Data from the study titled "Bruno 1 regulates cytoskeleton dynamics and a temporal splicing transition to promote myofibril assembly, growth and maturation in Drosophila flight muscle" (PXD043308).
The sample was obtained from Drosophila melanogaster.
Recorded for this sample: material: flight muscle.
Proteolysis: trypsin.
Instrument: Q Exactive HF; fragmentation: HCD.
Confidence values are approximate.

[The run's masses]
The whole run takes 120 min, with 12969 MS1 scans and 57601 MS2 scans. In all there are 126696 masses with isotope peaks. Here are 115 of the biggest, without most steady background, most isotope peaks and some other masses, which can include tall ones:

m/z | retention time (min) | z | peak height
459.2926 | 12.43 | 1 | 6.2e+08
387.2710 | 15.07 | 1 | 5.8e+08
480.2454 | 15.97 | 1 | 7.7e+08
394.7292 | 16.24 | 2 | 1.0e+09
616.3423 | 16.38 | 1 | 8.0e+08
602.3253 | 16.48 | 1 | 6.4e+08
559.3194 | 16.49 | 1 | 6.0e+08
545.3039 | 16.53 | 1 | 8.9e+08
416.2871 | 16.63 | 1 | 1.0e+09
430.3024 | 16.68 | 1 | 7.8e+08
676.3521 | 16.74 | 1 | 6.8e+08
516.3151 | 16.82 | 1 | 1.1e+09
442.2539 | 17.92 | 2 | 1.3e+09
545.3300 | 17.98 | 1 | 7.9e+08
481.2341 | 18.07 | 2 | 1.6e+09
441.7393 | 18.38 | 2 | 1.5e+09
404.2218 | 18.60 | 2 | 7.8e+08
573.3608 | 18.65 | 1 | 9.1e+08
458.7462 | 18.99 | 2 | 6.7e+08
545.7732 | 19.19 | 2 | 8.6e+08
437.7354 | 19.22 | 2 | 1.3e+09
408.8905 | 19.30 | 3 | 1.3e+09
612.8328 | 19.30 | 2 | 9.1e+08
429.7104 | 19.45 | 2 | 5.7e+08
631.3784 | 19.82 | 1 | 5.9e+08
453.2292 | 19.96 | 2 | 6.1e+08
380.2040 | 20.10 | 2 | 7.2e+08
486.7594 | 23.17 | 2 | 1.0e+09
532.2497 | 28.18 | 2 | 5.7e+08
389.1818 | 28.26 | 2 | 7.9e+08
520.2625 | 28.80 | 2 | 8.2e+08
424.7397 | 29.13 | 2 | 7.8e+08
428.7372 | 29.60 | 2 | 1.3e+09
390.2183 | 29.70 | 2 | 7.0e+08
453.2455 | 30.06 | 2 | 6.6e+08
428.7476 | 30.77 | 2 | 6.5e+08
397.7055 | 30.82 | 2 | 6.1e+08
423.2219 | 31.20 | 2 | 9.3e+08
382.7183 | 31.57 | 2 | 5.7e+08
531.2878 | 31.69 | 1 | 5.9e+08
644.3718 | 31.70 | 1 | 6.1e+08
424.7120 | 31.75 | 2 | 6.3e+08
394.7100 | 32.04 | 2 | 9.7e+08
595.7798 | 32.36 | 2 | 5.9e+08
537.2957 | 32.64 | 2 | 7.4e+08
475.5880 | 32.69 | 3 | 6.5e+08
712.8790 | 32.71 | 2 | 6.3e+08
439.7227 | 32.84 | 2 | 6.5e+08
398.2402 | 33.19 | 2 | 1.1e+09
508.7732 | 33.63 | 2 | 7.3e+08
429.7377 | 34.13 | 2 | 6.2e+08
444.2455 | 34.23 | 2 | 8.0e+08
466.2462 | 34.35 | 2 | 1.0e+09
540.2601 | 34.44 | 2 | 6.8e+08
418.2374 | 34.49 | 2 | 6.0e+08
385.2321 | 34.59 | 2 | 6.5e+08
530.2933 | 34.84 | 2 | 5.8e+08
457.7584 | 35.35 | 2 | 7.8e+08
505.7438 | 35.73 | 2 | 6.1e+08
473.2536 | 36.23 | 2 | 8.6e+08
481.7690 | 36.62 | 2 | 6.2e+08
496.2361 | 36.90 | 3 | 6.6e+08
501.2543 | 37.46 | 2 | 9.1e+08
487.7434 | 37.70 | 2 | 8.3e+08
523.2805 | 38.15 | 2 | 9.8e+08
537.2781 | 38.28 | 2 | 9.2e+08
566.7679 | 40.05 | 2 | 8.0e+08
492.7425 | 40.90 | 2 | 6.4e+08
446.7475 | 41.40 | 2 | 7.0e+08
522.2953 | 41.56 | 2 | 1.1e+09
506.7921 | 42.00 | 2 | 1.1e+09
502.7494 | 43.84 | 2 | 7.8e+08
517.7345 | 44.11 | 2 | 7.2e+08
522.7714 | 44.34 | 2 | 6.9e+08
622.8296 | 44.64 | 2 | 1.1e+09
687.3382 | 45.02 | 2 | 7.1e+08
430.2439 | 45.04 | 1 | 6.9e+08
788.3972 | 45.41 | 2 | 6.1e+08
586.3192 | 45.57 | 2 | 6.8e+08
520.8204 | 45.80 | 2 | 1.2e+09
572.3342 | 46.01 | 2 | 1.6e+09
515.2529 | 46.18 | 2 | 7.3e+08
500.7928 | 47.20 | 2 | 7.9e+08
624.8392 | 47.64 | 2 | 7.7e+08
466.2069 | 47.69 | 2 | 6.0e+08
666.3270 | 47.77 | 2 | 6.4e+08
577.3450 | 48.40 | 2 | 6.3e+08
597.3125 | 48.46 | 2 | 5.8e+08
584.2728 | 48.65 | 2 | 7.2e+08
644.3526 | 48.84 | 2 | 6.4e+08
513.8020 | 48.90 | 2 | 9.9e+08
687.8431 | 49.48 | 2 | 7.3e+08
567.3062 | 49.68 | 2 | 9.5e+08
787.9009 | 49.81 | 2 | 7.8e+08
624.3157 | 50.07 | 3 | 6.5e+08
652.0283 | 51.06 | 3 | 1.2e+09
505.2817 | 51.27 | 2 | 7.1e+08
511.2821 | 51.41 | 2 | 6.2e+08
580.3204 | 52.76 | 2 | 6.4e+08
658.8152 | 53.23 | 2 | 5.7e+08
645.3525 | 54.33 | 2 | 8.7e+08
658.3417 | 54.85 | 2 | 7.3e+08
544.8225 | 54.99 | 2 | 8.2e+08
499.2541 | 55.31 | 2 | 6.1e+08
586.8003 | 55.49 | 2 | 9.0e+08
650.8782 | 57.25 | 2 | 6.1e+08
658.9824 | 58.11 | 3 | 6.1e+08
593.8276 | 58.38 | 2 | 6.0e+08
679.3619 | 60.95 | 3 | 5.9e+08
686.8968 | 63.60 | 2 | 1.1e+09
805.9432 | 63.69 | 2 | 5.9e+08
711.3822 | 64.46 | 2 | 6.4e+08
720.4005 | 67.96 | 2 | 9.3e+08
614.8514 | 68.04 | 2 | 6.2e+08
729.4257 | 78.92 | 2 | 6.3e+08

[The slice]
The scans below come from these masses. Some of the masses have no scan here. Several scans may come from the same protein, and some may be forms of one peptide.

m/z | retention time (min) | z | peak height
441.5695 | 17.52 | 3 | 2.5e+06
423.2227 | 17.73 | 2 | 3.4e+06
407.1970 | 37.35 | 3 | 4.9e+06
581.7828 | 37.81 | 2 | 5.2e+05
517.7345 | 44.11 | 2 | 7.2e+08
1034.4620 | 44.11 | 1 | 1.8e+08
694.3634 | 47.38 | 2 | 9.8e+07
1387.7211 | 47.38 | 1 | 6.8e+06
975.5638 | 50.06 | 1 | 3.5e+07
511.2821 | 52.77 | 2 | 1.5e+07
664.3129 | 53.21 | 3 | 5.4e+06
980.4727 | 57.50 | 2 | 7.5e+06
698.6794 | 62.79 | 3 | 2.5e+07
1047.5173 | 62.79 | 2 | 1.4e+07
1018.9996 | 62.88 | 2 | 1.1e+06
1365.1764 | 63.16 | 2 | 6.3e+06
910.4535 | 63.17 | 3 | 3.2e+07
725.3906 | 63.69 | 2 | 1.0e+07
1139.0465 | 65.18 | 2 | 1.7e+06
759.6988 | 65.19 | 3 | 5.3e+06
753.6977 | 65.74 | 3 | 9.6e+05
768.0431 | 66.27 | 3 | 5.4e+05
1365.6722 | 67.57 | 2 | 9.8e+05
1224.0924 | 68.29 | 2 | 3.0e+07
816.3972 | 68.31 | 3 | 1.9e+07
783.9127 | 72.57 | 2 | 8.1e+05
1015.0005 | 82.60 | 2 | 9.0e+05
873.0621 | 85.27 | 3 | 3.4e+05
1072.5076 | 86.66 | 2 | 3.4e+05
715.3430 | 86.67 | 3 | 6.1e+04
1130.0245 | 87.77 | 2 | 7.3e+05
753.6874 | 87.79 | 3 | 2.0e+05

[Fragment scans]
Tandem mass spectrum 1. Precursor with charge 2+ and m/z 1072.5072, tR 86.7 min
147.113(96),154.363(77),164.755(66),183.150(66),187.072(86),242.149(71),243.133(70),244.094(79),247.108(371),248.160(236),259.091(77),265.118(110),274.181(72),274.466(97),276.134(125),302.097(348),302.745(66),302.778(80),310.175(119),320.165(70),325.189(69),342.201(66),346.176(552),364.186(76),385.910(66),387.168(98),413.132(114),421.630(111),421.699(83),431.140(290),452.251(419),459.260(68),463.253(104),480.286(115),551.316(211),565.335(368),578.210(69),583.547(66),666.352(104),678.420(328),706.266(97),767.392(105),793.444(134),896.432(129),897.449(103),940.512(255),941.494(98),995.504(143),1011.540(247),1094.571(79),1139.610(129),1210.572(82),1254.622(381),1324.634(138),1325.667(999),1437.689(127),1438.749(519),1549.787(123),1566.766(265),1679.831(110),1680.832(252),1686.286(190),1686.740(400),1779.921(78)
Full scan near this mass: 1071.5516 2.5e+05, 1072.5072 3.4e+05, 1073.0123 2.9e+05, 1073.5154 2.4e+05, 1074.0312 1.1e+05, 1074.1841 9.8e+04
Peptide: DGEEFQLADQAFDILGFTK
Assignment confidence: 0.99
Protein: a variant or close relative of Myosin heavy chain, muscle (Mhc, P05661)
Fragment annotation: 147.113 [y(1)] | 248.160 [y(2)] | 452.251 [y(4)] | 565.335 [y(5)] | 678.420 [y(6)] | 793.444 [y(7)] | 940.512 [y(8)] | 1011.540 [y(9)] | 1139.610 [y(10)] | 1254.622 [y(11)] | 1325.667 [y(12)] | 1438.749 [y(13)] | 302.097 [b(3)] | 431.140 [b(4)] | 578.210 [b(5)] | 706.266 [b(6)] | 1549.787 [y(14)-NH3] | 413.132 [b(4)-H2O] | 187.072 [internal GE] | 242.149 [internal QL] | 244.094 [internal DQ] | 259.091 [internal EE] | 276.134 [internal FQ] | 342.201 [internal DIL]

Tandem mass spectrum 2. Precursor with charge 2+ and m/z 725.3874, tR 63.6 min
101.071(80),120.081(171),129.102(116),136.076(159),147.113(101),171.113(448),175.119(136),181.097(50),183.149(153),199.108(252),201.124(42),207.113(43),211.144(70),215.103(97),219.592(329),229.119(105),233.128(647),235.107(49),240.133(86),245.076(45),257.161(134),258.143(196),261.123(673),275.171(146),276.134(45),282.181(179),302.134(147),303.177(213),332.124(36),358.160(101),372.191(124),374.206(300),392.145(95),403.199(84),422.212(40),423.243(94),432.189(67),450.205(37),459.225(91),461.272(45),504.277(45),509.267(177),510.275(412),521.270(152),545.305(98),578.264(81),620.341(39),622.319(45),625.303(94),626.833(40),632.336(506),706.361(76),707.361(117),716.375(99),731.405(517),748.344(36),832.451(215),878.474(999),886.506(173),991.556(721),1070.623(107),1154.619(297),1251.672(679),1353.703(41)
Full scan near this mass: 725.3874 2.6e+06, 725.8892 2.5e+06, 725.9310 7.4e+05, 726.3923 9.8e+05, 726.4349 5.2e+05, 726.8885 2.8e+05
Peptide: PTPYLFVSLEQR
Assignment confidence: 0.99
Protein: Myosin heavy chain, muscle (Mhc, P05661)
Fragment annotation: 175.119 [y(1)] | 303.177 [y(2)] | 545.305 [y(4)] | 632.336 [y(5)] | 731.405 [y(6)] | 878.474 [y(7)] | 991.556 [y(8)] | 1154.619 [y(9)] | 1251.672 [y(10)] | 199.108 [b(2)] | 459.225 [b(4)] | 181.097 [b(2)-H2O] | 171.113 [a(2)] | 201.124 [internal SL] | 233.128 [internal PY-CO] | 261.123 [internal PY] | 374.206 [internal PYL] | 620.341 [internal PYLFV] | 101.071 [imm. Q] | 120.081 [imm. F] | 136.076 [imm. Y]

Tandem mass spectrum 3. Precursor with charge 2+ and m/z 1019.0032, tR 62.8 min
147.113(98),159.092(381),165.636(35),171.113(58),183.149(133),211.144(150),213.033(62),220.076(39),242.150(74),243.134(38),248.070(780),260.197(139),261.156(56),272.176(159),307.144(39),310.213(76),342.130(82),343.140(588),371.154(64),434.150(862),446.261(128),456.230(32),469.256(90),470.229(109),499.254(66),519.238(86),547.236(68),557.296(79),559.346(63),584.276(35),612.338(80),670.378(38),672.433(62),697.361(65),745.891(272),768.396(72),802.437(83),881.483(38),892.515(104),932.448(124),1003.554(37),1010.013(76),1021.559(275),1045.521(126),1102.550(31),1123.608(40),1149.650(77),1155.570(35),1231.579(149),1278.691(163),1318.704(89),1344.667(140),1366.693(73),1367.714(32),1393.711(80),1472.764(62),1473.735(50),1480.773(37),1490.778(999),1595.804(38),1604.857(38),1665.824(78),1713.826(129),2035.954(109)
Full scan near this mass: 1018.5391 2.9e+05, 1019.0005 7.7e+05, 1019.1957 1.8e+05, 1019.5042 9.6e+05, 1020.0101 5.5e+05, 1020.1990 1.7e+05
Peptide: SC[+57.0215]WIPDEKEGYLLGEIK
Assignment confidence: 0.99
Protein: Myosin heavy chain, muscle (Mhc, P05661)
Fragment annotation: 147.113 [y(1)] | 260.197 [y(2)] | 446.261 [y(4)] | 559.346 [y(5)] | 672.433 [y(6)] | 892.515 [y(8)] | 1021.559 [y(9)] | 1149.650 [y(10)] | 1278.691 [y(11)] | 1393.711 [y(12)] | 697.361 [y(12) 2+] | 1490.778 [y(13)] | 745.891 [y(13) 2+] | 802.437 [y(14) 2+] | 248.070 [b(2)] | 434.150 [b(3)] | 547.236 [b(4)] | 1003.554 [y(9)-H2O] | 1472.764 [y(13)-H2O] | 1473.735 [y(13)-NH3] | 220.076 [a(2)] | 519.238 [a(4)] | 171.113 [internal LG] | 183.149 [internal IP-CO] | 211.144 [internal IP] | 243.134 [internal EI] | 342.130 [internal PDE] | 159.092 [imm. W]

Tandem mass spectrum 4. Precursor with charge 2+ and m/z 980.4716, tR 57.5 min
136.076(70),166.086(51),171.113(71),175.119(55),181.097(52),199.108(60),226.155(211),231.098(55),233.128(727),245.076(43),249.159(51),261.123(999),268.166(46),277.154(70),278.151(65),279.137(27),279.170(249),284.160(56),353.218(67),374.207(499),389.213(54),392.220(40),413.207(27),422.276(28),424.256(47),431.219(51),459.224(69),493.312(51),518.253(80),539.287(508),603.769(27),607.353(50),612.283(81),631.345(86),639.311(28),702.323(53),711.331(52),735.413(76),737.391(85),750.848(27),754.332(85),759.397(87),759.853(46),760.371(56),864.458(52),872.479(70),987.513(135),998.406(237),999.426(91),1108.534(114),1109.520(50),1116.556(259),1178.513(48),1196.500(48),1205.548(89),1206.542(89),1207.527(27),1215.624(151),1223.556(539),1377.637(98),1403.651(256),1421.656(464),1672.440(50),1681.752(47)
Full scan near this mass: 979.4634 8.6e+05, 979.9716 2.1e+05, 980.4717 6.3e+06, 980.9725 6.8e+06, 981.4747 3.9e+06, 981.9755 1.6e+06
Peptide: PKPVANQEDEDPTPYLF
Assignment confidence: 0.99
Protein: Myosin heavy chain, muscle (Mhc, P05661)
Fragment annotation: 166.086 [y(1)] | 279.170 [y(2)] | 539.287 [y(4)] | 737.391 [y(6)] | 226.155 [b(2)] | 422.276 [b(4)] | 493.312 [b(5)] | 607.353 [b(6)] | 735.413 [b(7)] | 864.458 [b(8)] | 1108.534 [b(10)] | 1223.556 [b(11)] | 612.283 [b(11) 2+] | 1421.656 [b(13)] | 711.331 [b(13) 2+] | 759.853 [b(14) 2+] | 1207.527 [y(10)-H2O] | 1205.548 [b(11)-H2O] | 603.769 [b(11)-NH3 2+] | 1403.651 [b(13)-H2O] | 702.323 [b(13)-H2O 2+] | 750.848 [b(14)-H2O 2+] | 171.113 [internal VA] | 181.097 [internal PT-H2O] | 199.108 [internal PT] | 233.128 [internal PY-CO] | 245.076 [internal ED] | 249.159 [internal YL-CO] | 261.123 [internal PY] | 268.166 [internal PVA] | 277.154 [internal YL] | 374.207 [internal PYL] | 459.224 [internal PTPY] | 639.311 [internal PVANQE] | 136.076 [imm. Y] | 1206.542 [b(11)-H2O 13C]

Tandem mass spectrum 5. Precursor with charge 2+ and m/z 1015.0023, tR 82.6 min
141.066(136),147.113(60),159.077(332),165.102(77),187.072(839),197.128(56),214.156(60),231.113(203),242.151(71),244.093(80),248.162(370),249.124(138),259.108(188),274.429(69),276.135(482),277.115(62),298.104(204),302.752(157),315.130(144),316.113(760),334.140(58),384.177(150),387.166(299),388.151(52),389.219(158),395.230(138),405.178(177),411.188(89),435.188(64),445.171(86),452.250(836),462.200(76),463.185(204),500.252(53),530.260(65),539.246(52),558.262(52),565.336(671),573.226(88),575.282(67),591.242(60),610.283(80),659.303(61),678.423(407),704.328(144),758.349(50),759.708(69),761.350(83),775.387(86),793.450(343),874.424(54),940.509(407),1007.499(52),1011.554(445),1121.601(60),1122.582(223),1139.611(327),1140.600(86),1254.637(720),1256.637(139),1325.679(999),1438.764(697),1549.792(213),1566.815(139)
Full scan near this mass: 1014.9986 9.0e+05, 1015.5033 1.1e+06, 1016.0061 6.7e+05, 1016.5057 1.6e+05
Against scan 1, the neutral mass is about 115.01 Da lighter. Shared peaks include that scan's y(6), y(7), y(8), y(9), y(10), y(11), y(12) and y(13). Moved by the same mass: scan 1's b(6) to 591.242 (b(5) here).
Peptide: GEEFQLADQAFDILGFTK
Assignment confidence: 0.99
Protein: a variant or close relative of Myosin heavy chain, muscle (Mhc, P05661)
Fragment annotation: 147.113 [y(1)] | 248.162 [y(2)] | 395.230 [y(3)] | 452.250 [y(4)] | 565.336 [y(5)] | 678.423 [y(6)] | 793.450 [y(7)] | 940.509 [y(8)] | 1011.554 [y(9)] | 1139.611 [y(10)] | 1254.637 [y(11)] | 1325.679 [y(12)] | 1438.764 [y(13)] | 1566.815 [y(14)] | 187.072 [b(2)] | 316.113 [b(3)] | 463.185 [b(4)] | 591.242 [b(5)] | 704.328 [b(6)] | 1121.601 [y(10)-H2O] | 1122.582 [y(10)-NH3] | 1549.792 [y(14)-NH3] | 298.104 [b(3)-H2O] | 445.171 [b(4)-H2O] | 573.226 [b(5)-H2O] | 159.077 [a(2)] | 435.188 [a(4)] | 214.156 [internal QL-CO] | 231.113 [internal FT-H2O] | 242.151 [internal QL] | 244.093 [internal DQ] | 249.124 [internal FT] | 276.135 [internal FQ] | 315.130 [internal ADQ] | 334.140 [internal AFD] | 387.166 [internal EFQ-H2O] | 389.219 [internal FQL] | 405.178 [internal EFQ] | 462.200 [internal DQAF]

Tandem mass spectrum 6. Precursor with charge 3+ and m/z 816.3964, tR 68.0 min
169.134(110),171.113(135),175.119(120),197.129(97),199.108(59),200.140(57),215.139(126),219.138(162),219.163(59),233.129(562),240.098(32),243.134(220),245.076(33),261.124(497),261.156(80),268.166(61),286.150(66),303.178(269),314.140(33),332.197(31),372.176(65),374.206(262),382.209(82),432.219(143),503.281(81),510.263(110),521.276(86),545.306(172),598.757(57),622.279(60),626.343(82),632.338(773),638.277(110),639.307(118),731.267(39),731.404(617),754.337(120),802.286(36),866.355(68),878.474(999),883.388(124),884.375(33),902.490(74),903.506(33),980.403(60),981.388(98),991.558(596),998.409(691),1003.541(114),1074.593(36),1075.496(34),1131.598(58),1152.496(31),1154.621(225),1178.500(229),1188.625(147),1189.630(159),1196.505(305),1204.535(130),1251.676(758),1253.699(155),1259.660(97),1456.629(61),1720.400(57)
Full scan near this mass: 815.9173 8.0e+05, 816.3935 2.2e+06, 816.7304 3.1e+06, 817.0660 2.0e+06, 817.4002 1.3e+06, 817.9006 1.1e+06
Against scan 2, the neutral mass is about 997.41 Da heavier. Shared peaks include scan 2's y(2), y(4), y(5), y(6), y(7), y(8), y(9) and y(10). Shifted by that mass: that scan's b(2) to 1196.505 (b(11) here), b(4) to 1456.629 (b(13) here).
Peptide: PVANQEDEDPTPYLFVSLEQR
Assignment confidence: 0.99
Protein: Myosin heavy chain, muscle (Mhc, P05661)
Fragment annotation: 175.119 [y(1)] | 303.178 [y(2)] | 432.219 [y(3)] | 545.306 [y(4)] | 632.338 [y(5)] | 731.404 [y(6)] | 878.474 [y(7)] | 991.558 [y(8)] | 1154.621 [y(9)] | 1251.676 [y(10)] | 626.343 [y(10) 2+] | 197.129 [b(2)] | 268.166 [b(3)] | 382.209 [b(4)] | 510.263 [b(5)] | 639.307 [b(6)] | 754.337 [b(7)] | 883.388 [b(8)] | 998.409 [b(9)] | 1196.505 [b(11)] | 1456.629 [b(13)] | 286.150 [y(2)-NH3] | 622.279 [b(6)-NH3] | 866.355 [b(8)-NH3] | 980.403 [b(9)-H2O] | 981.388 [b(9)-NH3] | 1178.500 [b(11)-H2O] | 169.134 [a(2)] | 171.113 [internal VA] | 199.108 [internal PT] | 215.139 [internal LE-CO] | 233.129 [internal PY-CO] | 243.134 [internal LE] | 245.076 [internal ED] | 261.124 [internal PY] | 374.206 [internal PYL] | 521.276 [internal PYLF]

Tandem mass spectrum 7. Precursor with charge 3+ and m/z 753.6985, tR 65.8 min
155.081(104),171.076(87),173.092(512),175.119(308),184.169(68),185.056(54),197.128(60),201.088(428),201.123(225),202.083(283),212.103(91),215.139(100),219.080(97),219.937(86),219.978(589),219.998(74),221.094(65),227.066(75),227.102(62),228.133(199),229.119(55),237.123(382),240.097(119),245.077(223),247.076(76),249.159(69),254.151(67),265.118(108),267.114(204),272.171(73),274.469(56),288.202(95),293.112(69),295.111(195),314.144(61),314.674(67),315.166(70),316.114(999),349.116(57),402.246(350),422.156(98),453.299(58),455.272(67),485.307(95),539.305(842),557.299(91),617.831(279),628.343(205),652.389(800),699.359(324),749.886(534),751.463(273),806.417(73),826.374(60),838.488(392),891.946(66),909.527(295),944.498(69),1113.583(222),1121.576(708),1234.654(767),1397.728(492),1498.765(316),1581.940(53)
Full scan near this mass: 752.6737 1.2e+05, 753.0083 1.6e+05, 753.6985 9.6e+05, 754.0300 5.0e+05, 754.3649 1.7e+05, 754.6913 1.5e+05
Peptide: AEDMSNLTYLN[-17.0265]DASVLHNLR
Assignment confidence: 0.75
Protein: a variant or close relative of Myosin heavy chain, muscle (Mhc, P05661), if the peptide is right
Fragment annotation: 175.119 [y(1)] | 288.202 [y(2)] | 402.246 [y(3)] | 539.305 [y(4)] | 652.389 [y(5)] | 751.463 [y(6)] | 838.488 [y(7)] | 909.527 [y(8)] | 455.272 [y(8) 2+] | 1121.576 [y(10)] | 1234.654 [y(11)] | 617.831 [y(11) 2+] | 1397.728 [y(12)] | 699.359 [y(12) 2+] | 1498.765 [y(13)] | 749.886 [y(13) 2+] | 201.088 [b(2)] | 316.114 [b(3)] | 173.092 [a(2)] | 197.128 [internal LT-H2O] | 202.083 [internal SN] | 215.139 [internal LT] | 219.080 [internal MS] | 227.066 [internal ED-H2O] | 228.133 [internal NL] | 237.123 [internal TY-CO] | 245.077 [internal ED] | 247.076 [internal DM] | 265.118 [internal TY] | 315.166 [internal SNL]

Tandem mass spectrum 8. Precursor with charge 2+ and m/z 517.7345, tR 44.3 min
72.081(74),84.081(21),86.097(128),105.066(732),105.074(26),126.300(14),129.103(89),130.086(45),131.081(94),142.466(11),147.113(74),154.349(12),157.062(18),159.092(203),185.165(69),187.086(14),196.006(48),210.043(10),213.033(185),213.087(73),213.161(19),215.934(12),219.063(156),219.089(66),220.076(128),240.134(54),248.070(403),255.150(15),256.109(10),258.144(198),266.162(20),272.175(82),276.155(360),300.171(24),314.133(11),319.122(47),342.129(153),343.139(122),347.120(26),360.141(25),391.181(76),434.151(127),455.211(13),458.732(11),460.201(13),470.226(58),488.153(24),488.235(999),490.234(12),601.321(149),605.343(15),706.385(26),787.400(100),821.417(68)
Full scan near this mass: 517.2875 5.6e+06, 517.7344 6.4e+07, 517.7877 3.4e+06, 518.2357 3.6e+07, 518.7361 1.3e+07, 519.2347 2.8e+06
Relative to scan 3, this peptide measures about 1002.54 Da lighter. Shared peaks include scan 3's b(2), b(3) and y(1). Shifted by that mass: that scan's y(11) to 276.155 (y(2) here), y(12) to 391.181 (y(3) here), y(13) to 488.235 (y(4) here).
Peptide: SC[+57.0215]WIPDEK
Assignment confidence: 0.99
Protein: Myosin heavy chain, muscle (Mhc, P05661)
Fragment annotation: 147.113 [y(1)] | 276.155 [y(2)] | 391.181 [y(3)] | 488.235 [y(4)] | 601.321 [y(5)] | 787.400 [y(6)] | 248.070 [b(2)] | 434.151 [b(3)] | 129.103 [y(1)-H2O] | 130.086 [y(1)-NH3] | 258.144 [y(2)-H2O] | 470.226 [y(4)-H2O] | 220.076 [a(2)] | 213.087 [internal PD] | 272.175 [internal WI-CO] | 300.171 [internal WI] | 342.129 [internal PDE] | 455.211 [internal IPDE] | 460.201 [internal C[+57.0215]WI] | 84.081 [imm. K-NH3] | 86.097 [imm. L/I] | 159.092 [imm. W]

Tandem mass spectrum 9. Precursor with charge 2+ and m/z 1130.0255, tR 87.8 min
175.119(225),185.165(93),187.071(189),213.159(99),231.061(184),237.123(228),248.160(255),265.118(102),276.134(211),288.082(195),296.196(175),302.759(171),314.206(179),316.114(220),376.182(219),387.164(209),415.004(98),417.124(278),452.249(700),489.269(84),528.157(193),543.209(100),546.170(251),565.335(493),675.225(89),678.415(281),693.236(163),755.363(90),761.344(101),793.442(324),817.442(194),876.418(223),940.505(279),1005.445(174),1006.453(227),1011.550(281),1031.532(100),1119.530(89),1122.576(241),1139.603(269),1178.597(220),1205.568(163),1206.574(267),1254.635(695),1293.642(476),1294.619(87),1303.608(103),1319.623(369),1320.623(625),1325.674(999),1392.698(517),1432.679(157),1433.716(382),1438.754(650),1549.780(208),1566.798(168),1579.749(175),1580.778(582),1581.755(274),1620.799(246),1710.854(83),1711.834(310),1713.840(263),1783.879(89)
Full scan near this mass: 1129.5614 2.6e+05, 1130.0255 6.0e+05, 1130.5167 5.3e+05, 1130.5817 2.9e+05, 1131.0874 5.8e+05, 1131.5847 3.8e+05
Relative to scan 1, this peptide measures about 115.04 Da heavier. The peaks in common include scan 1's y(6), y(7), y(8), y(9), y(10), y(11), y(12) and y(13). Shifted by that mass: scan 1's b(3) to 417.124 (b(4) here), b(4) to 546.170 (b(5) here), b(5) to 693.236 (b(6) here).
Peptide: DDGEEFQLADQAFDILGFTK
Assignment confidence: 0.99
Protein: a variant or close relative of Myosin heavy chain, muscle (Mhc, P05661)
Fragment annotation: 248.160 [y(2)] | 452.249 [y(4)] | 565.335 [y(5)] | 678.415 [y(6)] | 793.442 [y(7)] | 940.505 [y(8)] | 1011.550 [y(9)] | 1139.603 [y(10)] | 1254.635 [y(11)] | 1325.674 [y(12)] | 1438.754 [y(13)] | 1566.798 [y(14)] | 231.061 [b(2)] | 288.082 [b(3)] | 417.124 [b(4)] | 546.170 [b(5)] | 693.236 [b(6)] | 1122.576 [y(10)-NH3] | 1549.780 [y(14)-NH3] | 528.157 [b(5)-H2O] | 675.225 [b(6)-H2O] | 187.071 [internal GE] | 276.134 [internal FQ] | 316.114 [internal GEE] | 489.269 [internal FDIL]

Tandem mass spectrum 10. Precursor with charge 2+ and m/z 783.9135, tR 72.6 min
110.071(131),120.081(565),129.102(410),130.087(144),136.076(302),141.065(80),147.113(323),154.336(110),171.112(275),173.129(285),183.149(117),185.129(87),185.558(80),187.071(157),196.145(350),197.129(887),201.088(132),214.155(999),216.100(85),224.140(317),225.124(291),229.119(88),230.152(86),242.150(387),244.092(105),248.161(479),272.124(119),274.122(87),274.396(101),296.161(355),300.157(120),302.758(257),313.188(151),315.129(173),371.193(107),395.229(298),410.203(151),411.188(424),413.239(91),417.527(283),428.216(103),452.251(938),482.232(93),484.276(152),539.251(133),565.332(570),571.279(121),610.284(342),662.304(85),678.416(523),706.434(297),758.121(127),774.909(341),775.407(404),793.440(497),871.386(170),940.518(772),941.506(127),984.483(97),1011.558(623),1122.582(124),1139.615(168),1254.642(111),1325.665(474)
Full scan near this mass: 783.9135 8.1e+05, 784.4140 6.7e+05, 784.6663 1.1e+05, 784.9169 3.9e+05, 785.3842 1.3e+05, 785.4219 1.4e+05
Against scan 5, this peptide measures about 462.18 Da lighter. Shared peaks include that scan's y(5), y(6), y(7), y(8), y(9), y(10), y(11) and y(12). Moved by the same mass: scan 5's b(6) to 242.150 (b(2) here).
Peptide: QLADQAFDILGFTK
Assignment confidence: 0.99
Protein: a variant or close relative of Myosin heavy chain, muscle (Mhc, P05661)
Fragment annotation: 147.113 [y(1)] | 248.161 [y(2)] | 395.229 [y(3)] | 452.251 [y(4)] | 565.332 [y(5)] | 678.416 [y(6)] | 793.440 [y(7)] | 940.518 [y(8)] | 1011.558 [y(9)] | 1139.615 [y(10)] | 1254.642 [y(11)] | 1325.665 [y(12)] | 242.150 [b(2)] | 313.188 [b(3)] | 428.216 [b(4)] | 129.102 [y(1)-H2O] | 130.087 [y(1)-NH3] | 230.152 [y(2)-H2O] | 1122.582 [y(10)-NH3] | 224.140 [b(2)-H2O] | 225.124 [b(2)-NH3] | 296.161 [b(3)-NH3] | 410.203 [b(4)-H2O] | 411.188 [b(4)-NH3] | 539.251 [b(5)-NH3] | 610.284 [b(6)-NH3] | 871.386 [b(8)-H2O] | 984.483 [b(9)-H2O] | 214.155 [a(2)] | 774.909 [precursor-H2O 2+] | 775.407 [precursor-NH3 2+] | 171.112 [internal LG] | 185.129 [internal LA] | 187.071 [internal AD] | 216.100 [internal DQ-CO] | 229.119 [internal DI] | 244.092 [internal DQ] | 300.157 [internal LAD] | 315.129 [internal ADQ] | 120.081 [imm. F]

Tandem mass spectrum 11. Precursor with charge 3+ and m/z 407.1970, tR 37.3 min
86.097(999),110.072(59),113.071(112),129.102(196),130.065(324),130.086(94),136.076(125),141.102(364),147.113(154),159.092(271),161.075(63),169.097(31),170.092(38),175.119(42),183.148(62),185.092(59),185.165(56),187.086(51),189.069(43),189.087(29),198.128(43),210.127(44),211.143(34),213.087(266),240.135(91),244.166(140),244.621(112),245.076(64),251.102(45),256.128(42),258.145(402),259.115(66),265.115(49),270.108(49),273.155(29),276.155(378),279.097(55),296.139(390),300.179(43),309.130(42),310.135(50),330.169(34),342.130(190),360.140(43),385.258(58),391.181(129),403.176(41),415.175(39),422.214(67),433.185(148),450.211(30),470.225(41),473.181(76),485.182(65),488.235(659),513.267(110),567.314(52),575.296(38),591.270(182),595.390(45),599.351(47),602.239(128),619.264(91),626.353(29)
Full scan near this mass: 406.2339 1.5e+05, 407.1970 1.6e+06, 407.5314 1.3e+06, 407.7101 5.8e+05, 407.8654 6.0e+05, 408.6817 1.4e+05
Peptide: K[+57.0215]SC[+57.0215]WIPDEK
Assignment confidence: 0.40
Other contenders: [+57.0215]-KSC[+57.0215]WIPDEK (confidence 0.35)
Protein: Myosin heavy chain, muscle (Mhc, P05661), if the peptide is right
Fragment annotation for the leading candidate: 147.113 [y(1)] | 276.155 [y(2)] | 391.181 [y(3)] | 488.235 [y(4)] | 244.621 [y(4) 2+] | 273.155 [b(2)] | 433.185 [b(3)] | 619.264 [b(4)] | 310.135 [b(4) 2+] | 129.102 [y(1)-H2O] | 130.086 [y(1)-NH3] | 258.145 [y(2)-H2O] | 187.086 [y(3)-H2O 2+] | 470.225 [y(4)-H2O] | 256.128 [b(2)-NH3] | 415.175 [b(3)-H2O] | 602.239 [b(4)-NH3] | 591.270 [a(4)] | 183.148 [internal IP-CO] | 185.092 [internal PD-CO] | 211.143 [internal IP] | 213.087 [internal PD] | 245.076 [internal DE] | 342.130 [internal PDE] | 86.097 [imm. L/I] | 159.092 [imm. W]

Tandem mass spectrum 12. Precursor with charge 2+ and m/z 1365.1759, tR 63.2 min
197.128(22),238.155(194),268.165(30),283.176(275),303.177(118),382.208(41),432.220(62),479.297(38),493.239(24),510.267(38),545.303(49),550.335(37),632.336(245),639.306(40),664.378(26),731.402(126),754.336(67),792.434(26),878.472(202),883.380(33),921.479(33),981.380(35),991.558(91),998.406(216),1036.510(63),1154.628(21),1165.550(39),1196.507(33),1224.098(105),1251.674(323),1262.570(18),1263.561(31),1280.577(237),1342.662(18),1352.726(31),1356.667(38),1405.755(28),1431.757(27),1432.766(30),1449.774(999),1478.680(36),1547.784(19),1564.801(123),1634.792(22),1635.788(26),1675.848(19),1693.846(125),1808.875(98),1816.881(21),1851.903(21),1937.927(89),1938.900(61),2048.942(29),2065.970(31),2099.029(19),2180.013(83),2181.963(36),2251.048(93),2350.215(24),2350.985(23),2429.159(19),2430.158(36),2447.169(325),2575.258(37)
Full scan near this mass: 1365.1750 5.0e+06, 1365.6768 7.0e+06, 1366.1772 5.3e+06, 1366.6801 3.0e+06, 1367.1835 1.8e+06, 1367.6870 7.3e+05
Against scan 6, the neutral mass is about 282.17 Da heavier. The peaks in common include that scan's y(3), y(4), y(5), y(6), y(7), y(8), y(9) and y(10). Shifted by that mass: scan 6's b(2) to 479.297 (b(4) here), b(3) to 550.335 (b(5) here), b(4) to 664.378 (b(6) here), b(5) to 792.434 (b(7) here), b(6) to 921.479 (b(8) here).
Peptide: PK[+57.0215]PVANQEDEDPTPYLFVSLEQR
Assignment confidence: 0.70
Other contenders: [+57.0215]-PKPVANQEDEDPTPYLFVSLEQR (confidence 0.20)
Protein: Myosin heavy chain, muscle (Mhc, P05661)
Fragment annotation for the leading candidate: 303.177 [y(2)] | 432.220 [y(3)] | 545.303 [y(4)] | 632.336 [y(5)] | 731.402 [y(6)] | 878.472 [y(7)] | 991.558 [y(8)] | 1154.628 [y(9)] | 1251.674 [y(10)] | 1352.726 [y(11)] | 1449.774 [y(12)] | 1564.801 [y(13)] | 1693.846 [y(14)] | 1808.875 [y(15)] | 1937.927 [y(16)] | 2065.970 [y(17)] | 2180.013 [y(18)] | 2251.048 [y(19)] | 2447.169 [y(21)] | 1224.098 [y(21) 2+] | 283.176 [b(2)] | 479.297 [b(4)] | 550.335 [b(5)] | 664.378 [b(6)] | 792.434 [b(7)] | 921.479 [b(8)] | 1036.510 [b(9)] | 1165.550 [b(10)] | 1280.577 [b(11)] | 1478.680 [b(13)] | 1431.757 [y(12)-H2O] | 1547.784 [y(13)-NH3] | 1675.848 [y(14)-H2O] | 2048.942 [y(17)-NH3] | 2429.159 [y(21)-H2O] | 2430.158 [y(21)-NH3] | 1262.570 [b(11)-H2O] | 1263.561 [b(11)-NH3] | 1356.667 [precursor-NH3 2+] | 197.128 [internal PV] | 268.165 [internal PVA] | 382.208 [internal PVAN] | 510.267 [internal PVANQ] | 639.306 [internal PVANQE] | 1432.766 [y(12)-H2O 13C]

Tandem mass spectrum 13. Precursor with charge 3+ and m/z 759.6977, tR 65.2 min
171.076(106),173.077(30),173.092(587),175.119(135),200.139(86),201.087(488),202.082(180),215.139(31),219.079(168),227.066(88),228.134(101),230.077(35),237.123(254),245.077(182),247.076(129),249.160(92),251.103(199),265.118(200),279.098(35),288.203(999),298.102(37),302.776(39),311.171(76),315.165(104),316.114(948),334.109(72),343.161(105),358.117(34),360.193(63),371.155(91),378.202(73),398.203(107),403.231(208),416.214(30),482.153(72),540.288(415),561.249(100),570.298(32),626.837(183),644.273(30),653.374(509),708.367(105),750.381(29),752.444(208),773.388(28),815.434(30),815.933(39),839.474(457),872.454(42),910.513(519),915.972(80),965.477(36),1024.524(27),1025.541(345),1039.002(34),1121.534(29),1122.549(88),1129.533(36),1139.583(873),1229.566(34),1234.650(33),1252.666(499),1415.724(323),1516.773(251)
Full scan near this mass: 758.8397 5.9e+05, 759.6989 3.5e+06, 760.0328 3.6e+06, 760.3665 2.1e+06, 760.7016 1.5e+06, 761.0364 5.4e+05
Peptide: AEDMSNLTYLNDASVLHN[+0.9840]LR
Assignment confidence: 0.99
Protein: a variant or close relative of Myosin heavy chain, muscle (Mhc, P05661)
Fragment annotation: 175.119 [y(1)] | 288.203 [y(2)] | 403.231 [y(3)] | 540.288 [y(4)] | 653.374 [y(5)] | 752.444 [y(6)] | 839.474 [y(7)] | 910.513 [y(8)] | 1025.541 [y(9)] | 1139.583 [y(10)] | 570.298 [y(10) 2+] | 1252.666 [y(11)] | 626.837 [y(11) 2+] | 1415.724 [y(12)] | 708.367 [y(12) 2+] | 1516.773 [y(13)] | 815.434 [y(14) 2+] | 872.454 [y(15) 2+] | 915.972 [y(16) 2+] | 1039.002 [y(18) 2+] | 201.087 [b(2)] | 316.114 [b(3)] | 1122.549 [y(10)-NH3] | 1234.650 [y(11)-H2O] | 750.381 [y(13)-NH3 2+] | 298.102 [b(3)-H2O] | 173.092 [a(2)] | 200.139 [internal NL-CO] | 202.082 [internal SN] | 215.139 [internal LT] | 219.079 [internal MS] | 227.066 [internal ED-H2O] | 228.134 [internal NL] | 230.077 [internal ND] | 237.123 [internal TY-CO] | 245.077 [internal ED] | 247.076 [internal DM] | 265.118 [internal TY] | 315.165 [internal SNL] | 334.109 [internal DMS] | 343.161 [internal LND] | 360.193 [internal LTY-H2O] | 378.202 [internal LTY] | 416.214 [internal SNLT] | 815.933 [y(14) 2+ 13C]

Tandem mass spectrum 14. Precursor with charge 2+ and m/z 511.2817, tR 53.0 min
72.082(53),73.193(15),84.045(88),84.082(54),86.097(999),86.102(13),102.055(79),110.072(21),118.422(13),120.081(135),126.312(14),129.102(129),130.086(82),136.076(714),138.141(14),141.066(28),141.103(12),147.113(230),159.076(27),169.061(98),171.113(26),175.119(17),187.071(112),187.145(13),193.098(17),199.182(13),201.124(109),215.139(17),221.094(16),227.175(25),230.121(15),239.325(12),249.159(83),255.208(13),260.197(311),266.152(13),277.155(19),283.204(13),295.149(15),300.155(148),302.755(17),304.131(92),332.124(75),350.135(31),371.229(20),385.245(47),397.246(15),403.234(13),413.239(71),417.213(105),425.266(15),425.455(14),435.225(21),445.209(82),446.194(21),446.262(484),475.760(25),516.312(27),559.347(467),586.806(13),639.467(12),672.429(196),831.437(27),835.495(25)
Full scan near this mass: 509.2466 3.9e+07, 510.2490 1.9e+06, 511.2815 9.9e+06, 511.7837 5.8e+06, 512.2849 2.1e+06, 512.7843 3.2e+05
Against scan 3, the neutral mass is about 1015.44 Da lighter. The peaks in common include that scan's y(1), y(2), y(4), y(5) and y(6).
Peptide: EGYLLGEIK
Assignment confidence: 0.99
Protein: Myosin heavy chain, muscle (Mhc, P05661)
Fragment annotation: 147.113 [y(1)] | 260.197 [y(2)] | 446.262 [y(4)] | 559.347 [y(5)] | 672.429 [y(6)] | 835.495 [y(7)] | 187.071 [b(2)] | 350.135 [b(3)] | 129.102 [y(1)-H2O] | 130.086 [y(1)-NH3] | 371.229 [y(3)-H2O] | 169.061 [b(2)-H2O] | 332.124 [b(3)-H2O] | 445.209 [b(4)-H2O] | 102.055 [a(1)] | 159.076 [a(2)] | 171.113 [internal LG] | 193.098 [internal GY-CO] | 199.182 [internal LL-CO] | 221.094 [internal GY] | 227.175 [internal LL] | 249.159 [internal YL-CO] | 277.155 [internal YL] | 300.155 [internal LGE] | 413.239 [internal LLGE] | 84.045 [imm. E-H2O] | 84.082 [imm. K-NH3] | 86.097 [imm. L/I] | 136.076 [imm. Y]

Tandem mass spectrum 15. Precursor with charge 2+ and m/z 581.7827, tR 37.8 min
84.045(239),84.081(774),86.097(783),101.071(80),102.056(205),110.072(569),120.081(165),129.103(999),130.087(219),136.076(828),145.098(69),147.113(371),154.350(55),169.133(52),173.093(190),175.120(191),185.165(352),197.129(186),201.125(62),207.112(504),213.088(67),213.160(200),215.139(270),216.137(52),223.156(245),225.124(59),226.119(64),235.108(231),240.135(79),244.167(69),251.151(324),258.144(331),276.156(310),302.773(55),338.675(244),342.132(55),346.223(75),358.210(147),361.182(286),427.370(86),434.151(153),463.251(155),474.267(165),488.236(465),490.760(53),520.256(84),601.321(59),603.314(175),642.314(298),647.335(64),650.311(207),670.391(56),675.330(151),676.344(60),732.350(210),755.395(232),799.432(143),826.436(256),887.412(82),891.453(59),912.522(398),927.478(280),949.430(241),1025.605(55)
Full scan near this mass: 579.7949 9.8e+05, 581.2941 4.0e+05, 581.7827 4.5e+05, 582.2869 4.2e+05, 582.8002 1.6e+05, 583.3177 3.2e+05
Relative to scan 8, the neutral mass is about 128.10 Da heavier. Shared peaks include scan 8's y(1), y(2), y(4) and y(5).
Peptide: KSC[+57.0215]WIPDEK
Assignment confidence: 0.99
Protein: Myosin heavy chain, muscle (Mhc, P05661)
Fragment annotation: 147.113 [y(1)] | 276.156 [y(2)] | 488.236 [y(4)] | 601.321 [y(5)] | 216.137 [b(2)] | 675.330 [b(5)] | 887.412 [b(7)] | 129.103 [y(1)-H2O] | 130.087 [y(1)-NH3] | 258.144 [y(2)-H2O] | 647.335 [a(5)] | 84.045 [imm. E-H2O] | 84.081 [imm. K-NH3] | 86.097 [imm. L/I] | 102.056 [imm. E]

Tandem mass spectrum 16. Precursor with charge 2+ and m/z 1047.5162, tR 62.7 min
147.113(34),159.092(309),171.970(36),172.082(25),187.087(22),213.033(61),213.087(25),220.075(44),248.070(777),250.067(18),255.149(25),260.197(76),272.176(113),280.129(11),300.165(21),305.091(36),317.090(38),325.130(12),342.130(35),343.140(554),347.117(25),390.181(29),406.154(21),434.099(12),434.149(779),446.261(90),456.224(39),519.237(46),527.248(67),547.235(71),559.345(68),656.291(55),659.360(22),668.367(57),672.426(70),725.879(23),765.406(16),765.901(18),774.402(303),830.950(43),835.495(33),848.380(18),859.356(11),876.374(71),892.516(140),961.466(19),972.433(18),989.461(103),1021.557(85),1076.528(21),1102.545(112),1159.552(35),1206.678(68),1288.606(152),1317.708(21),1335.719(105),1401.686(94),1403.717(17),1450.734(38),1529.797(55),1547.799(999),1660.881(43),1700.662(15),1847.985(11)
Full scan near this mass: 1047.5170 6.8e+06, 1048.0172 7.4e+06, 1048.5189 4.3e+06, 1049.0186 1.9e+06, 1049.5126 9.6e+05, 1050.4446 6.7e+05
Against scan 3, the neutral mass is about 57.03 Da heavier. Recurring here: that scan's b(4), y(1), y(2), y(4), y(5), y(6), y(8) and y(9). Shifted by that mass, divided by the ion's charge: scan 3's y(10) to 1206.678, y(11) to 1335.719, y(12) to 1450.734, y(12) 2+ to 725.879, y(13) to 1547.799.
Peptide: SC[+57.0215]WIPDEK[+57.0215]EGYLLGEIK
Assignment confidence: 0.90
Protein: Myosin heavy chain, muscle (Mhc, P05661)
Fragment annotation: 147.113 [y(1)] | 260.197 [y(2)] | 446.261 [y(4)] | 559.345 [y(5)] | 672.426 [y(6)] | 835.495 [y(7)] | 892.516 [y(8)] | 1021.557 [y(9)] | 1206.678 [y(10)] | 1335.719 [y(11)] | 668.367 [y(11) 2+] | 1450.734 [y(12)] | 725.879 [y(12) 2+] | 1547.799 [y(13)] | 774.402 [y(13) 2+] | 1660.881 [y(14)] | 830.950 [y(14) 2+] | 248.070 [b(2)] | 434.149 [b(3)] | 547.235 [b(4)] | 1317.708 [y(11)-H2O] | 659.360 [y(11)-H2O 2+] | 1529.797 [y(13)-H2O] | 220.075 [a(2)] | 406.154 [a(3)] | 519.237 [a(4)] | 213.087 [internal PD] | 342.130 [internal PDE] | 347.117 [internal C[+57.0215]W] | 527.248 [internal PDEK[+57.0215]] | 656.291 [internal PDEK[+57.0215]E] | 159.092 [imm. W]

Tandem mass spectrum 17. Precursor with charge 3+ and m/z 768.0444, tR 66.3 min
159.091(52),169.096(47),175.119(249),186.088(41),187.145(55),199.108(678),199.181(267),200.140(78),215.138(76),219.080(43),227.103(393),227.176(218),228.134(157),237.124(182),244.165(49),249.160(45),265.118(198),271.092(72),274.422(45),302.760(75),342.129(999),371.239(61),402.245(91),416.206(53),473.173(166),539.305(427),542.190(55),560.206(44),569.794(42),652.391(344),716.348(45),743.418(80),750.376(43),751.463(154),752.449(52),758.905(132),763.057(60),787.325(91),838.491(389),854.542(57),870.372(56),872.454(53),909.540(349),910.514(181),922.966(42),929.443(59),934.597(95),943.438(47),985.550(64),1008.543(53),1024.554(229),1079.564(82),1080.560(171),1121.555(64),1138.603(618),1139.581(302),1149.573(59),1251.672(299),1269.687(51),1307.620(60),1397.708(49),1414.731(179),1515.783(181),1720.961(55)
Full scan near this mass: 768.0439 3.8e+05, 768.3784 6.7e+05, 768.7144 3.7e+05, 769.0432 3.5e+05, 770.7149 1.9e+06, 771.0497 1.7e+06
Peptide: [+26.0157]-AEDMSNLTYLNDASVLHNLR
Assignment confidence: 0.90
Protein: a variant or close relative of Myosin heavy chain, muscle (Mhc, P05661)
Fragment annotation: 175.119 [y(1)] | 402.245 [y(3)] | 539.305 [y(4)] | 652.391 [y(5)] | 751.463 [y(6)] | 838.491 [y(7)] | 909.540 [y(8)] | 1024.554 [y(9)] | 1138.603 [y(10)] | 569.794 [y(10) 2+] | 1251.672 [y(11)] | 1414.731 [y(12)] | 1515.783 [y(13)] | 227.103 [b(2)] | 342.129 [b(3)] | 473.173 [b(4)] | 560.206 [b(5)] | 787.325 [b(7)] | 1121.555 [y(10)-NH3] | 1397.708 [y(12)-NH3] | 542.190 [b(5)-H2O] | 870.372 [b(8)-H2O] | 199.108 [a(2)] | 187.145 [internal LT-CO] | 200.140 [internal NL-CO] | 215.138 [internal LT] | 219.080 [internal MS] | 228.134 [internal NL] | 237.124 [internal TY-CO] | 265.118 [internal TY]

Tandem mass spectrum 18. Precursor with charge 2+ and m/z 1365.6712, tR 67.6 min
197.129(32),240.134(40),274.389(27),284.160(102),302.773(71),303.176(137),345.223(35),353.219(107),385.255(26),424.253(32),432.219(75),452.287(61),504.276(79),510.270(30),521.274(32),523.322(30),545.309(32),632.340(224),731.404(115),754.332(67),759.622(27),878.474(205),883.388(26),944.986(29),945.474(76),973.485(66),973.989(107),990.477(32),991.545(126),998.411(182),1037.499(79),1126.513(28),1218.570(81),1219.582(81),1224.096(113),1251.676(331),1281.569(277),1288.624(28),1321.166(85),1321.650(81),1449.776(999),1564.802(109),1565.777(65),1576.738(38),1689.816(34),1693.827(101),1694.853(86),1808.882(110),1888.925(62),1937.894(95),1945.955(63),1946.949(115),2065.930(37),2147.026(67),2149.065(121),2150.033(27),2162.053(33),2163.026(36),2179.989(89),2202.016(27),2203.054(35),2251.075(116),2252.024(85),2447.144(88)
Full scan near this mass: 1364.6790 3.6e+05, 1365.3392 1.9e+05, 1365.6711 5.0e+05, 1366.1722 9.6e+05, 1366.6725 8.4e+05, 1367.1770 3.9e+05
Against scan 6, the neutral mass is about 283.16 Da heavier. Recurring here: that scan's y(2), y(3), y(4), y(5), y(6), y(7), y(8) and y(10). Moved by the same mass: that scan's b(7) to 1037.499 (b(9) here), b(9) to 1281.569 (b(11) here).
Peptide: PK[+58.0055]PVANQEDEDPTPYLFVSLEQR
Assignment confidence: 0.75
Protein: Myosin heavy chain, muscle (Mhc, P05661), if the peptide is right
Fragment annotation: 303.176 [y(2)] | 432.219 [y(3)] | 545.309 [y(4)] | 632.340 [y(5)] | 731.404 [y(6)] | 878.474 [y(7)] | 991.545 [y(8)] | 1251.676 [y(10)] | 1449.776 [y(12)] | 1564.802 [y(13)] | 1693.827 [y(14)] | 1808.882 [y(15)] | 1937.894 [y(16)] | 2179.989 [y(18)] | 2251.075 [y(19)] | 2447.144 [y(21)] | 1224.096 [y(21) 2+] | 284.160 [b(2)] | 1037.499 [b(9)] | 1281.569 [b(11)] | 1576.738 [b(14)] | 2163.026 [y(18)-NH3] | 353.219 [a(3)] | 197.129 [internal PV] | 510.270 [internal PVANQ] | 521.274 [internal PYLF]

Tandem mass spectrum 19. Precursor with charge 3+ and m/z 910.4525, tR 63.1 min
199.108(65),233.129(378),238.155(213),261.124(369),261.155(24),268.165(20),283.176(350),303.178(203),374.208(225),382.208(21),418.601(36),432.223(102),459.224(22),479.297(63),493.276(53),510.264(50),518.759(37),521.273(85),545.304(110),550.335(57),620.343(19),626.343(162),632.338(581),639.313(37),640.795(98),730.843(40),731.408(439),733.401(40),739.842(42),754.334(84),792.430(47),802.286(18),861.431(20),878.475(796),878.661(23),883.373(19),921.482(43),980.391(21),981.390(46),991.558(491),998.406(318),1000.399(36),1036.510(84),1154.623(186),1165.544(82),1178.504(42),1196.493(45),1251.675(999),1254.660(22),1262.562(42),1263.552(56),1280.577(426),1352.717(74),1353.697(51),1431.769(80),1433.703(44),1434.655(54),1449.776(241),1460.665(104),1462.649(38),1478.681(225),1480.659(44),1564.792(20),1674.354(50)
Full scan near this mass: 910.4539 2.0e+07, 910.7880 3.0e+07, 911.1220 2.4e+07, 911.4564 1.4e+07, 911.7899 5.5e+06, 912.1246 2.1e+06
Relative to scan 6, this peptide measures about 282.17 Da heavier. Recurring here: that scan's y(4), y(5), y(6), y(7), y(8), y(9), y(10) and y(10) 2+. Moved by the same mass: that scan's b(2) to 479.297 (b(4) here), b(3) to 550.335 (b(5) here), b(5) to 792.430 (b(7) here), b(6) to 921.482 (b(8) here), b(7) to 1036.510 (b(9) here).
Peptide: PK[+57.0215]PVANQEDEDPTPYLFVSLEQR
Assignment confidence: 0.70
Protein: Myosin heavy chain, muscle (Mhc, P05661), if the peptide is right
Fragment annotation: 303.178 [y(2)] | 432.223 [y(3)] | 545.304 [y(4)] | 632.338 [y(5)] | 731.408 [y(6)] | 878.475 [y(7)] | 991.558 [y(8)] | 1154.623 [y(9)] | 1251.675 [y(10)] | 626.343 [y(10) 2+] | 1352.717 [y(11)] | 1449.776 [y(12)] | 1564.792 [y(13)] | 283.176 [b(2)] | 479.297 [b(4)] | 550.335 [b(5)] | 792.430 [b(7)] | 921.482 [b(8)] | 1036.510 [b(9)] | 518.759 [b(9) 2+] | 1165.544 [b(10)] | 1280.577 [b(11)] | 640.795 [b(11) 2+] | 1478.681 [b(13)] | 739.842 [b(13) 2+] | 1431.769 [y(12)-H2O] | 1262.562 [b(11)-H2O] | 1263.552 [b(11)-NH3] | 1460.665 [b(13)-H2O] | 730.843 [b(13)-H2O 2+] | 199.108 [internal PT] | 233.129 [internal PY-CO] | 261.124 [internal PY] | 268.165 [internal PVA] | 374.208 [internal PYL] | 382.208 [internal PVAN] | 459.224 [internal PTPY] | 521.273 [internal PYLF] | 620.343 [internal PYLFV] | 639.313 [internal PVANQE]

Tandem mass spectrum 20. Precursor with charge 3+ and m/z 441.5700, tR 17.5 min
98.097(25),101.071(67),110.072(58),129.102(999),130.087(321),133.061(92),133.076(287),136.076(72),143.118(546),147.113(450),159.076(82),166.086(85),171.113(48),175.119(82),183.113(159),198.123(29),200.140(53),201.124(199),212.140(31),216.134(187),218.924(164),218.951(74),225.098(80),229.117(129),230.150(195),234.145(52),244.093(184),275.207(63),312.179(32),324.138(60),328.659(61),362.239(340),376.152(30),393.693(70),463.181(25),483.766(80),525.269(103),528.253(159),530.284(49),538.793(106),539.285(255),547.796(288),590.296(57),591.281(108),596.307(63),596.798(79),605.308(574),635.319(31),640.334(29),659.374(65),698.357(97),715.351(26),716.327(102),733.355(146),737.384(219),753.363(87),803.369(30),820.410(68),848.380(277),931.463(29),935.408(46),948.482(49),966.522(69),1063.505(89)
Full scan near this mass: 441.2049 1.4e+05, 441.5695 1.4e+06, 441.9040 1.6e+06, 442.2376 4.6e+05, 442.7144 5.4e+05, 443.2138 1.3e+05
Peptide: IDQSK[+14.0157]PYDSKK
Assignment confidence: 0.90
Protein: Myosin heavy chain, muscle (Mhc, P05661)
Fragment annotation: 147.113 [y(1)] | 275.207 [y(2)] | 362.239 [y(3)] | 640.334 [y(5)] | 737.384 [y(6)] | 966.522 [y(8)] | 483.766 [y(8) 2+] | 547.796 [y(9) 2+] | 605.308 [y(10) 2+] | 229.117 [b(2)] | 129.102 [y(1)-H2O] | 130.087 [y(1)-NH3] | 538.793 [y(9)-H2O 2+] | 539.285 [y(9)-NH3 2+] | 596.307 [y(10)-H2O 2+] | 596.798 [y(10)-NH3 2+] | 201.124 [a(2)] | 376.152 [internal PYD] | 463.181 [internal PYDS] | 591.281 [internal PYDSK] | 101.071 [imm. Q] | 136.076 [imm. Y]

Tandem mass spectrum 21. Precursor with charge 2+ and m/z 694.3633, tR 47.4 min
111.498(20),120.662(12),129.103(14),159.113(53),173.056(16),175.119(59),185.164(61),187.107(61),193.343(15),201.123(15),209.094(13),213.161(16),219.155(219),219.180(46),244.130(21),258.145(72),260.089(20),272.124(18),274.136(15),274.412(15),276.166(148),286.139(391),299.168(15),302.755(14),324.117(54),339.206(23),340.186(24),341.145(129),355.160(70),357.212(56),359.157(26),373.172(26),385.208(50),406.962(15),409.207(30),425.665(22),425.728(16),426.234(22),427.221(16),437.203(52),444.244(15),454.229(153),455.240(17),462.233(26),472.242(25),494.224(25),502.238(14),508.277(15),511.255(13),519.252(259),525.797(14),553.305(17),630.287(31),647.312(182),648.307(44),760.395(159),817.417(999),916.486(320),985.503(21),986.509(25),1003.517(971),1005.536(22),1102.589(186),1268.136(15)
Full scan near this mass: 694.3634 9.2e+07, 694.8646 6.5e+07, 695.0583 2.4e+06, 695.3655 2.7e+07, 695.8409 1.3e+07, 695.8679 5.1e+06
Peptide: GDIVSVGLQGGETR
Assignment confidence: 0.99
Protein: a variant or close relative of Myosin heavy chain, muscle (Mhc, P05661)
Fragment annotation: 175.119 [y(1)] | 276.166 [y(2)] | 462.233 [y(4)] | 519.252 [y(5)] | 647.312 [y(6)] | 760.395 [y(7)] | 817.417 [y(8)] | 409.207 [y(8) 2+] | 916.486 [y(9)] | 1003.517 [y(10)] | 1102.589 [y(11)] | 173.056 [b(2)] | 286.139 [b(3)] | 385.208 [b(4)] | 472.242 [b(5)] | 630.287 [y(6)-NH3] | 985.503 [y(10)-H2O] | 454.229 [b(5)-H2O] | 258.145 [a(3)] | 357.212 [a(4)] | 444.244 [a(5)] | 159.113 [internal VS-CO] | 185.164 [internal IV-CO] | 187.107 [internal VS] | 213.161 [internal IV] | 244.130 [internal SVG] | 986.509 [y(10)-H2O 13C]

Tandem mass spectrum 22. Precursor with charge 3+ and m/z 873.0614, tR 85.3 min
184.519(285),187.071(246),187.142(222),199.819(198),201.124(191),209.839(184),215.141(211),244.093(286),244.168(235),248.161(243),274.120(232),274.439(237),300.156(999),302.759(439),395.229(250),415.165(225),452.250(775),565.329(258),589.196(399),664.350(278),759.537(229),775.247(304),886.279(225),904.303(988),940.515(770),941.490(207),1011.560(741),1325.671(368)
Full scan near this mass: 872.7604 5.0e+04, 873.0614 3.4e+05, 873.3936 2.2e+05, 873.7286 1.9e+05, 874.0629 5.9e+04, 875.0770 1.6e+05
Relative to scan 9, the neutral mass is about 358.13 Da heavier. The peaks in common include scan 9's y(2), y(4), y(5), y(8), y(9) and y(12). Shifted by that mass: that scan's b(2) to 589.196 (b(5) here), b(4) to 775.247 (b(7) here), b(5) to 904.303 (b(8) here).
Peptide: PNM[+15.9949]DDGEEFQLADQAFDILGFTK
Assignment confidence: 0.90
Protein: a variant or close relative of Myosin heavy chain, muscle (Mhc, P05661)
Fragment annotation: 248.161 [y(2)] | 395.229 [y(3)] | 452.250 [y(4)] | 565.329 [y(5)] | 940.515 [y(8)] | 1011.560 [y(9)] | 1325.671 [y(12)] | 589.196 [b(5)] | 775.247 [b(7)] | 904.303 [b(8)] | 886.279 [b(8)-H2O] | 187.071 [internal GE] | 244.093 [internal DQ] | 300.156 [internal LAD]

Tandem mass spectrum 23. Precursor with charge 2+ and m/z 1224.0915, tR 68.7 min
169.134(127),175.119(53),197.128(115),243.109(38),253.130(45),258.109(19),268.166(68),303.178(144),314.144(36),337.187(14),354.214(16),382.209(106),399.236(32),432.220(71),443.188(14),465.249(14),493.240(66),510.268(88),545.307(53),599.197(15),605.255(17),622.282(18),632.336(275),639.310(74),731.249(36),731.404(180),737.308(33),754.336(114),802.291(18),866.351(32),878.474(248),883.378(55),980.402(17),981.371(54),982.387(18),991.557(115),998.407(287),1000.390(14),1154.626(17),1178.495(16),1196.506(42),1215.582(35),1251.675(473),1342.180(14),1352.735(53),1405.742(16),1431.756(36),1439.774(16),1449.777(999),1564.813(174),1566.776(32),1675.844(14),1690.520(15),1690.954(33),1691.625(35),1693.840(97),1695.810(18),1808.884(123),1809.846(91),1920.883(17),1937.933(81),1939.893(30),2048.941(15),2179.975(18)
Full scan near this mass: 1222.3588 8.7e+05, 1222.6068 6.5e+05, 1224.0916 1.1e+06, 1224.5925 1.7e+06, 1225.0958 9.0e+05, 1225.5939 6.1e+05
Same neutral mass as scan 6, at another charge. Shared peaks include that scan's y(3), y(4), y(5), y(6), y(7), y(8), y(9) and y(10).
Peptide: PVANQEDEDPTPYLFVSLEQR
Assignment confidence: 0.99
Protein: Myosin heavy chain, muscle (Mhc, P05661)
Fragment annotation: 175.119 [y(1)] | 303.178 [y(2)] | 432.220 [y(3)] | 545.307 [y(4)] | 632.336 [y(5)] | 731.404 [y(6)] | 878.474 [y(7)] | 991.557 [y(8)] | 1154.626 [y(9)] | 1251.675 [y(10)] | 1352.735 [y(11)] | 1449.777 [y(12)] | 1564.813 [y(13)] | 1693.840 [y(14)] | 1808.884 [y(15)] | 1937.933 [y(16)] | 197.128 [b(2)] | 268.166 [b(3)] | 382.209 [b(4)] | 510.268 [b(5)] | 639.310 [b(6)] | 754.336 [b(7)] | 883.378 [b(8)] | 998.407 [b(9)] | 1196.506 [b(11)] | 1431.756 [y(12)-H2O] | 1675.844 [y(14)-H2O] | 1920.883 [y(16)-NH3] | 2048.941 [y(17)-NH3] | 493.240 [b(5)-NH3] | 622.282 [b(6)-NH3] | 737.308 [b(7)-NH3] | 866.351 [b(8)-NH3] | 980.402 [b(9)-H2O] | 981.371 [b(9)-NH3] | 1178.495 [b(11)-H2O] | 169.134 [a(2)] | 354.214 [a(4)] | 1215.582 [precursor-NH3 2+] | 243.109 [internal NQ] | 258.109 [internal QE] | 314.144 [internal ANQ] | 443.188 [internal ANQE]

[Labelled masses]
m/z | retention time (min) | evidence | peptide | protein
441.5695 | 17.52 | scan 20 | IDQSK[+14.0157]PYDSKK | Mhc
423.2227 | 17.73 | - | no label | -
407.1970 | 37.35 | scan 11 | K[+57.0215]SC[+57.0215]WIPDEK (only a guess) | Mhc, if the peptide is right
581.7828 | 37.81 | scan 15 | KSC[+57.0215]WIPDEK | Mhc
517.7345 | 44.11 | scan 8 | SC[+57.0215]WIPDEK | Mhc
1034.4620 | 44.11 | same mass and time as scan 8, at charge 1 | SC[+57.0215]WIPDEK | Mhc
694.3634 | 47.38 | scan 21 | GDIVSVGLQGGETR | a variant or close relative of Mhc
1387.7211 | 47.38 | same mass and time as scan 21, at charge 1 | GDIVSVGLQGGETR | a variant or close relative of Mhc
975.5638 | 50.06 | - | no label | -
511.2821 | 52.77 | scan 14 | EGYLLGEIK | Mhc
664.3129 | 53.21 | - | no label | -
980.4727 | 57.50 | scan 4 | PKPVANQEDEDPTPYLF | Mhc
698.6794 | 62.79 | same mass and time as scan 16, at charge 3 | SC[+57.0215]WIPDEK[+57.0215]EGYLLGEIK | Mhc
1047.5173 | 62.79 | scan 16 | SC[+57.0215]WIPDEK[+57.0215]EGYLLGEIK | Mhc
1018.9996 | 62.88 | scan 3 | SC[+57.0215]WIPDEKEGYLLGEIK | Mhc
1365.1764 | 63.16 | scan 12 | PK[+57.0215]PVANQEDEDPTPYLFVSLEQR (site uncertain) | Mhc
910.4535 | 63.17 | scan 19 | PK[+57.0215]PVANQEDEDPTPYLFVSLEQR (uncertain) | Mhc, if the peptide is right
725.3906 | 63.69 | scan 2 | PTPYLFVSLEQR | Mhc
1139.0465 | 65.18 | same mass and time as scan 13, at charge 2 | AEDMSNLTYLNDASVLHN[+0.9840]LR | a variant or close relative of Mhc
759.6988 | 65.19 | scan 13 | AEDMSNLTYLNDASVLHN[+0.9840]LR | a variant or close relative of Mhc
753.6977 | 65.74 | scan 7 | AEDMSNLTYLN[-17.0265]DASVLHNLR (uncertain) | a variant or close relative of Mhc, if the peptide is right
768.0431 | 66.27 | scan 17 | [+26.0157]-AEDMSNLTYLNDASVLHNLR | a variant or close relative of Mhc
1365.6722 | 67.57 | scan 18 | PK[+58.0055]PVANQEDEDPTPYLFVSLEQR (uncertain) | Mhc, if the peptide is right
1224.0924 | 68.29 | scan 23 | PVANQEDEDPTPYLFVSLEQR | Mhc
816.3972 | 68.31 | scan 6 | PVANQEDEDPTPYLFVSLEQR | Mhc
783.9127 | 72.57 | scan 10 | QLADQAFDILGFTK | a variant or close relative of Mhc
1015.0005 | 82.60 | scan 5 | GEEFQLADQAFDILGFTK | a variant or close relative of Mhc
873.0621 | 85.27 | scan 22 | PNM[+15.9949]DDGEEFQLADQAFDILGFTK | a variant or close relative of Mhc
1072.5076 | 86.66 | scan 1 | DGEEFQLADQAFDILGFTK | a variant or close relative of Mhc
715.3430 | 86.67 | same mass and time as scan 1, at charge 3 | DGEEFQLADQAFDILGFTK | a variant or close relative of Mhc
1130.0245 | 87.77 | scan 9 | DDGEEFQLADQAFDILGFTK | a variant or close relative of Mhc
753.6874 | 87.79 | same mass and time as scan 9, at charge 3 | DDGEEFQLADQAFDILGFTK | a variant or close relative of Mhc

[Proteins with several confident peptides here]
- Scans 1, 2, 3, 4, 5, 6, 8, 9, 10, 12, 13, 14, 15, 16, 17, 20, 21, 22 and 23: 16 peptides of Myosin heavy chain, muscle (Mhc, P05661) or of its close relatives. Scans 7, 11, 18 and 19 may belong here too.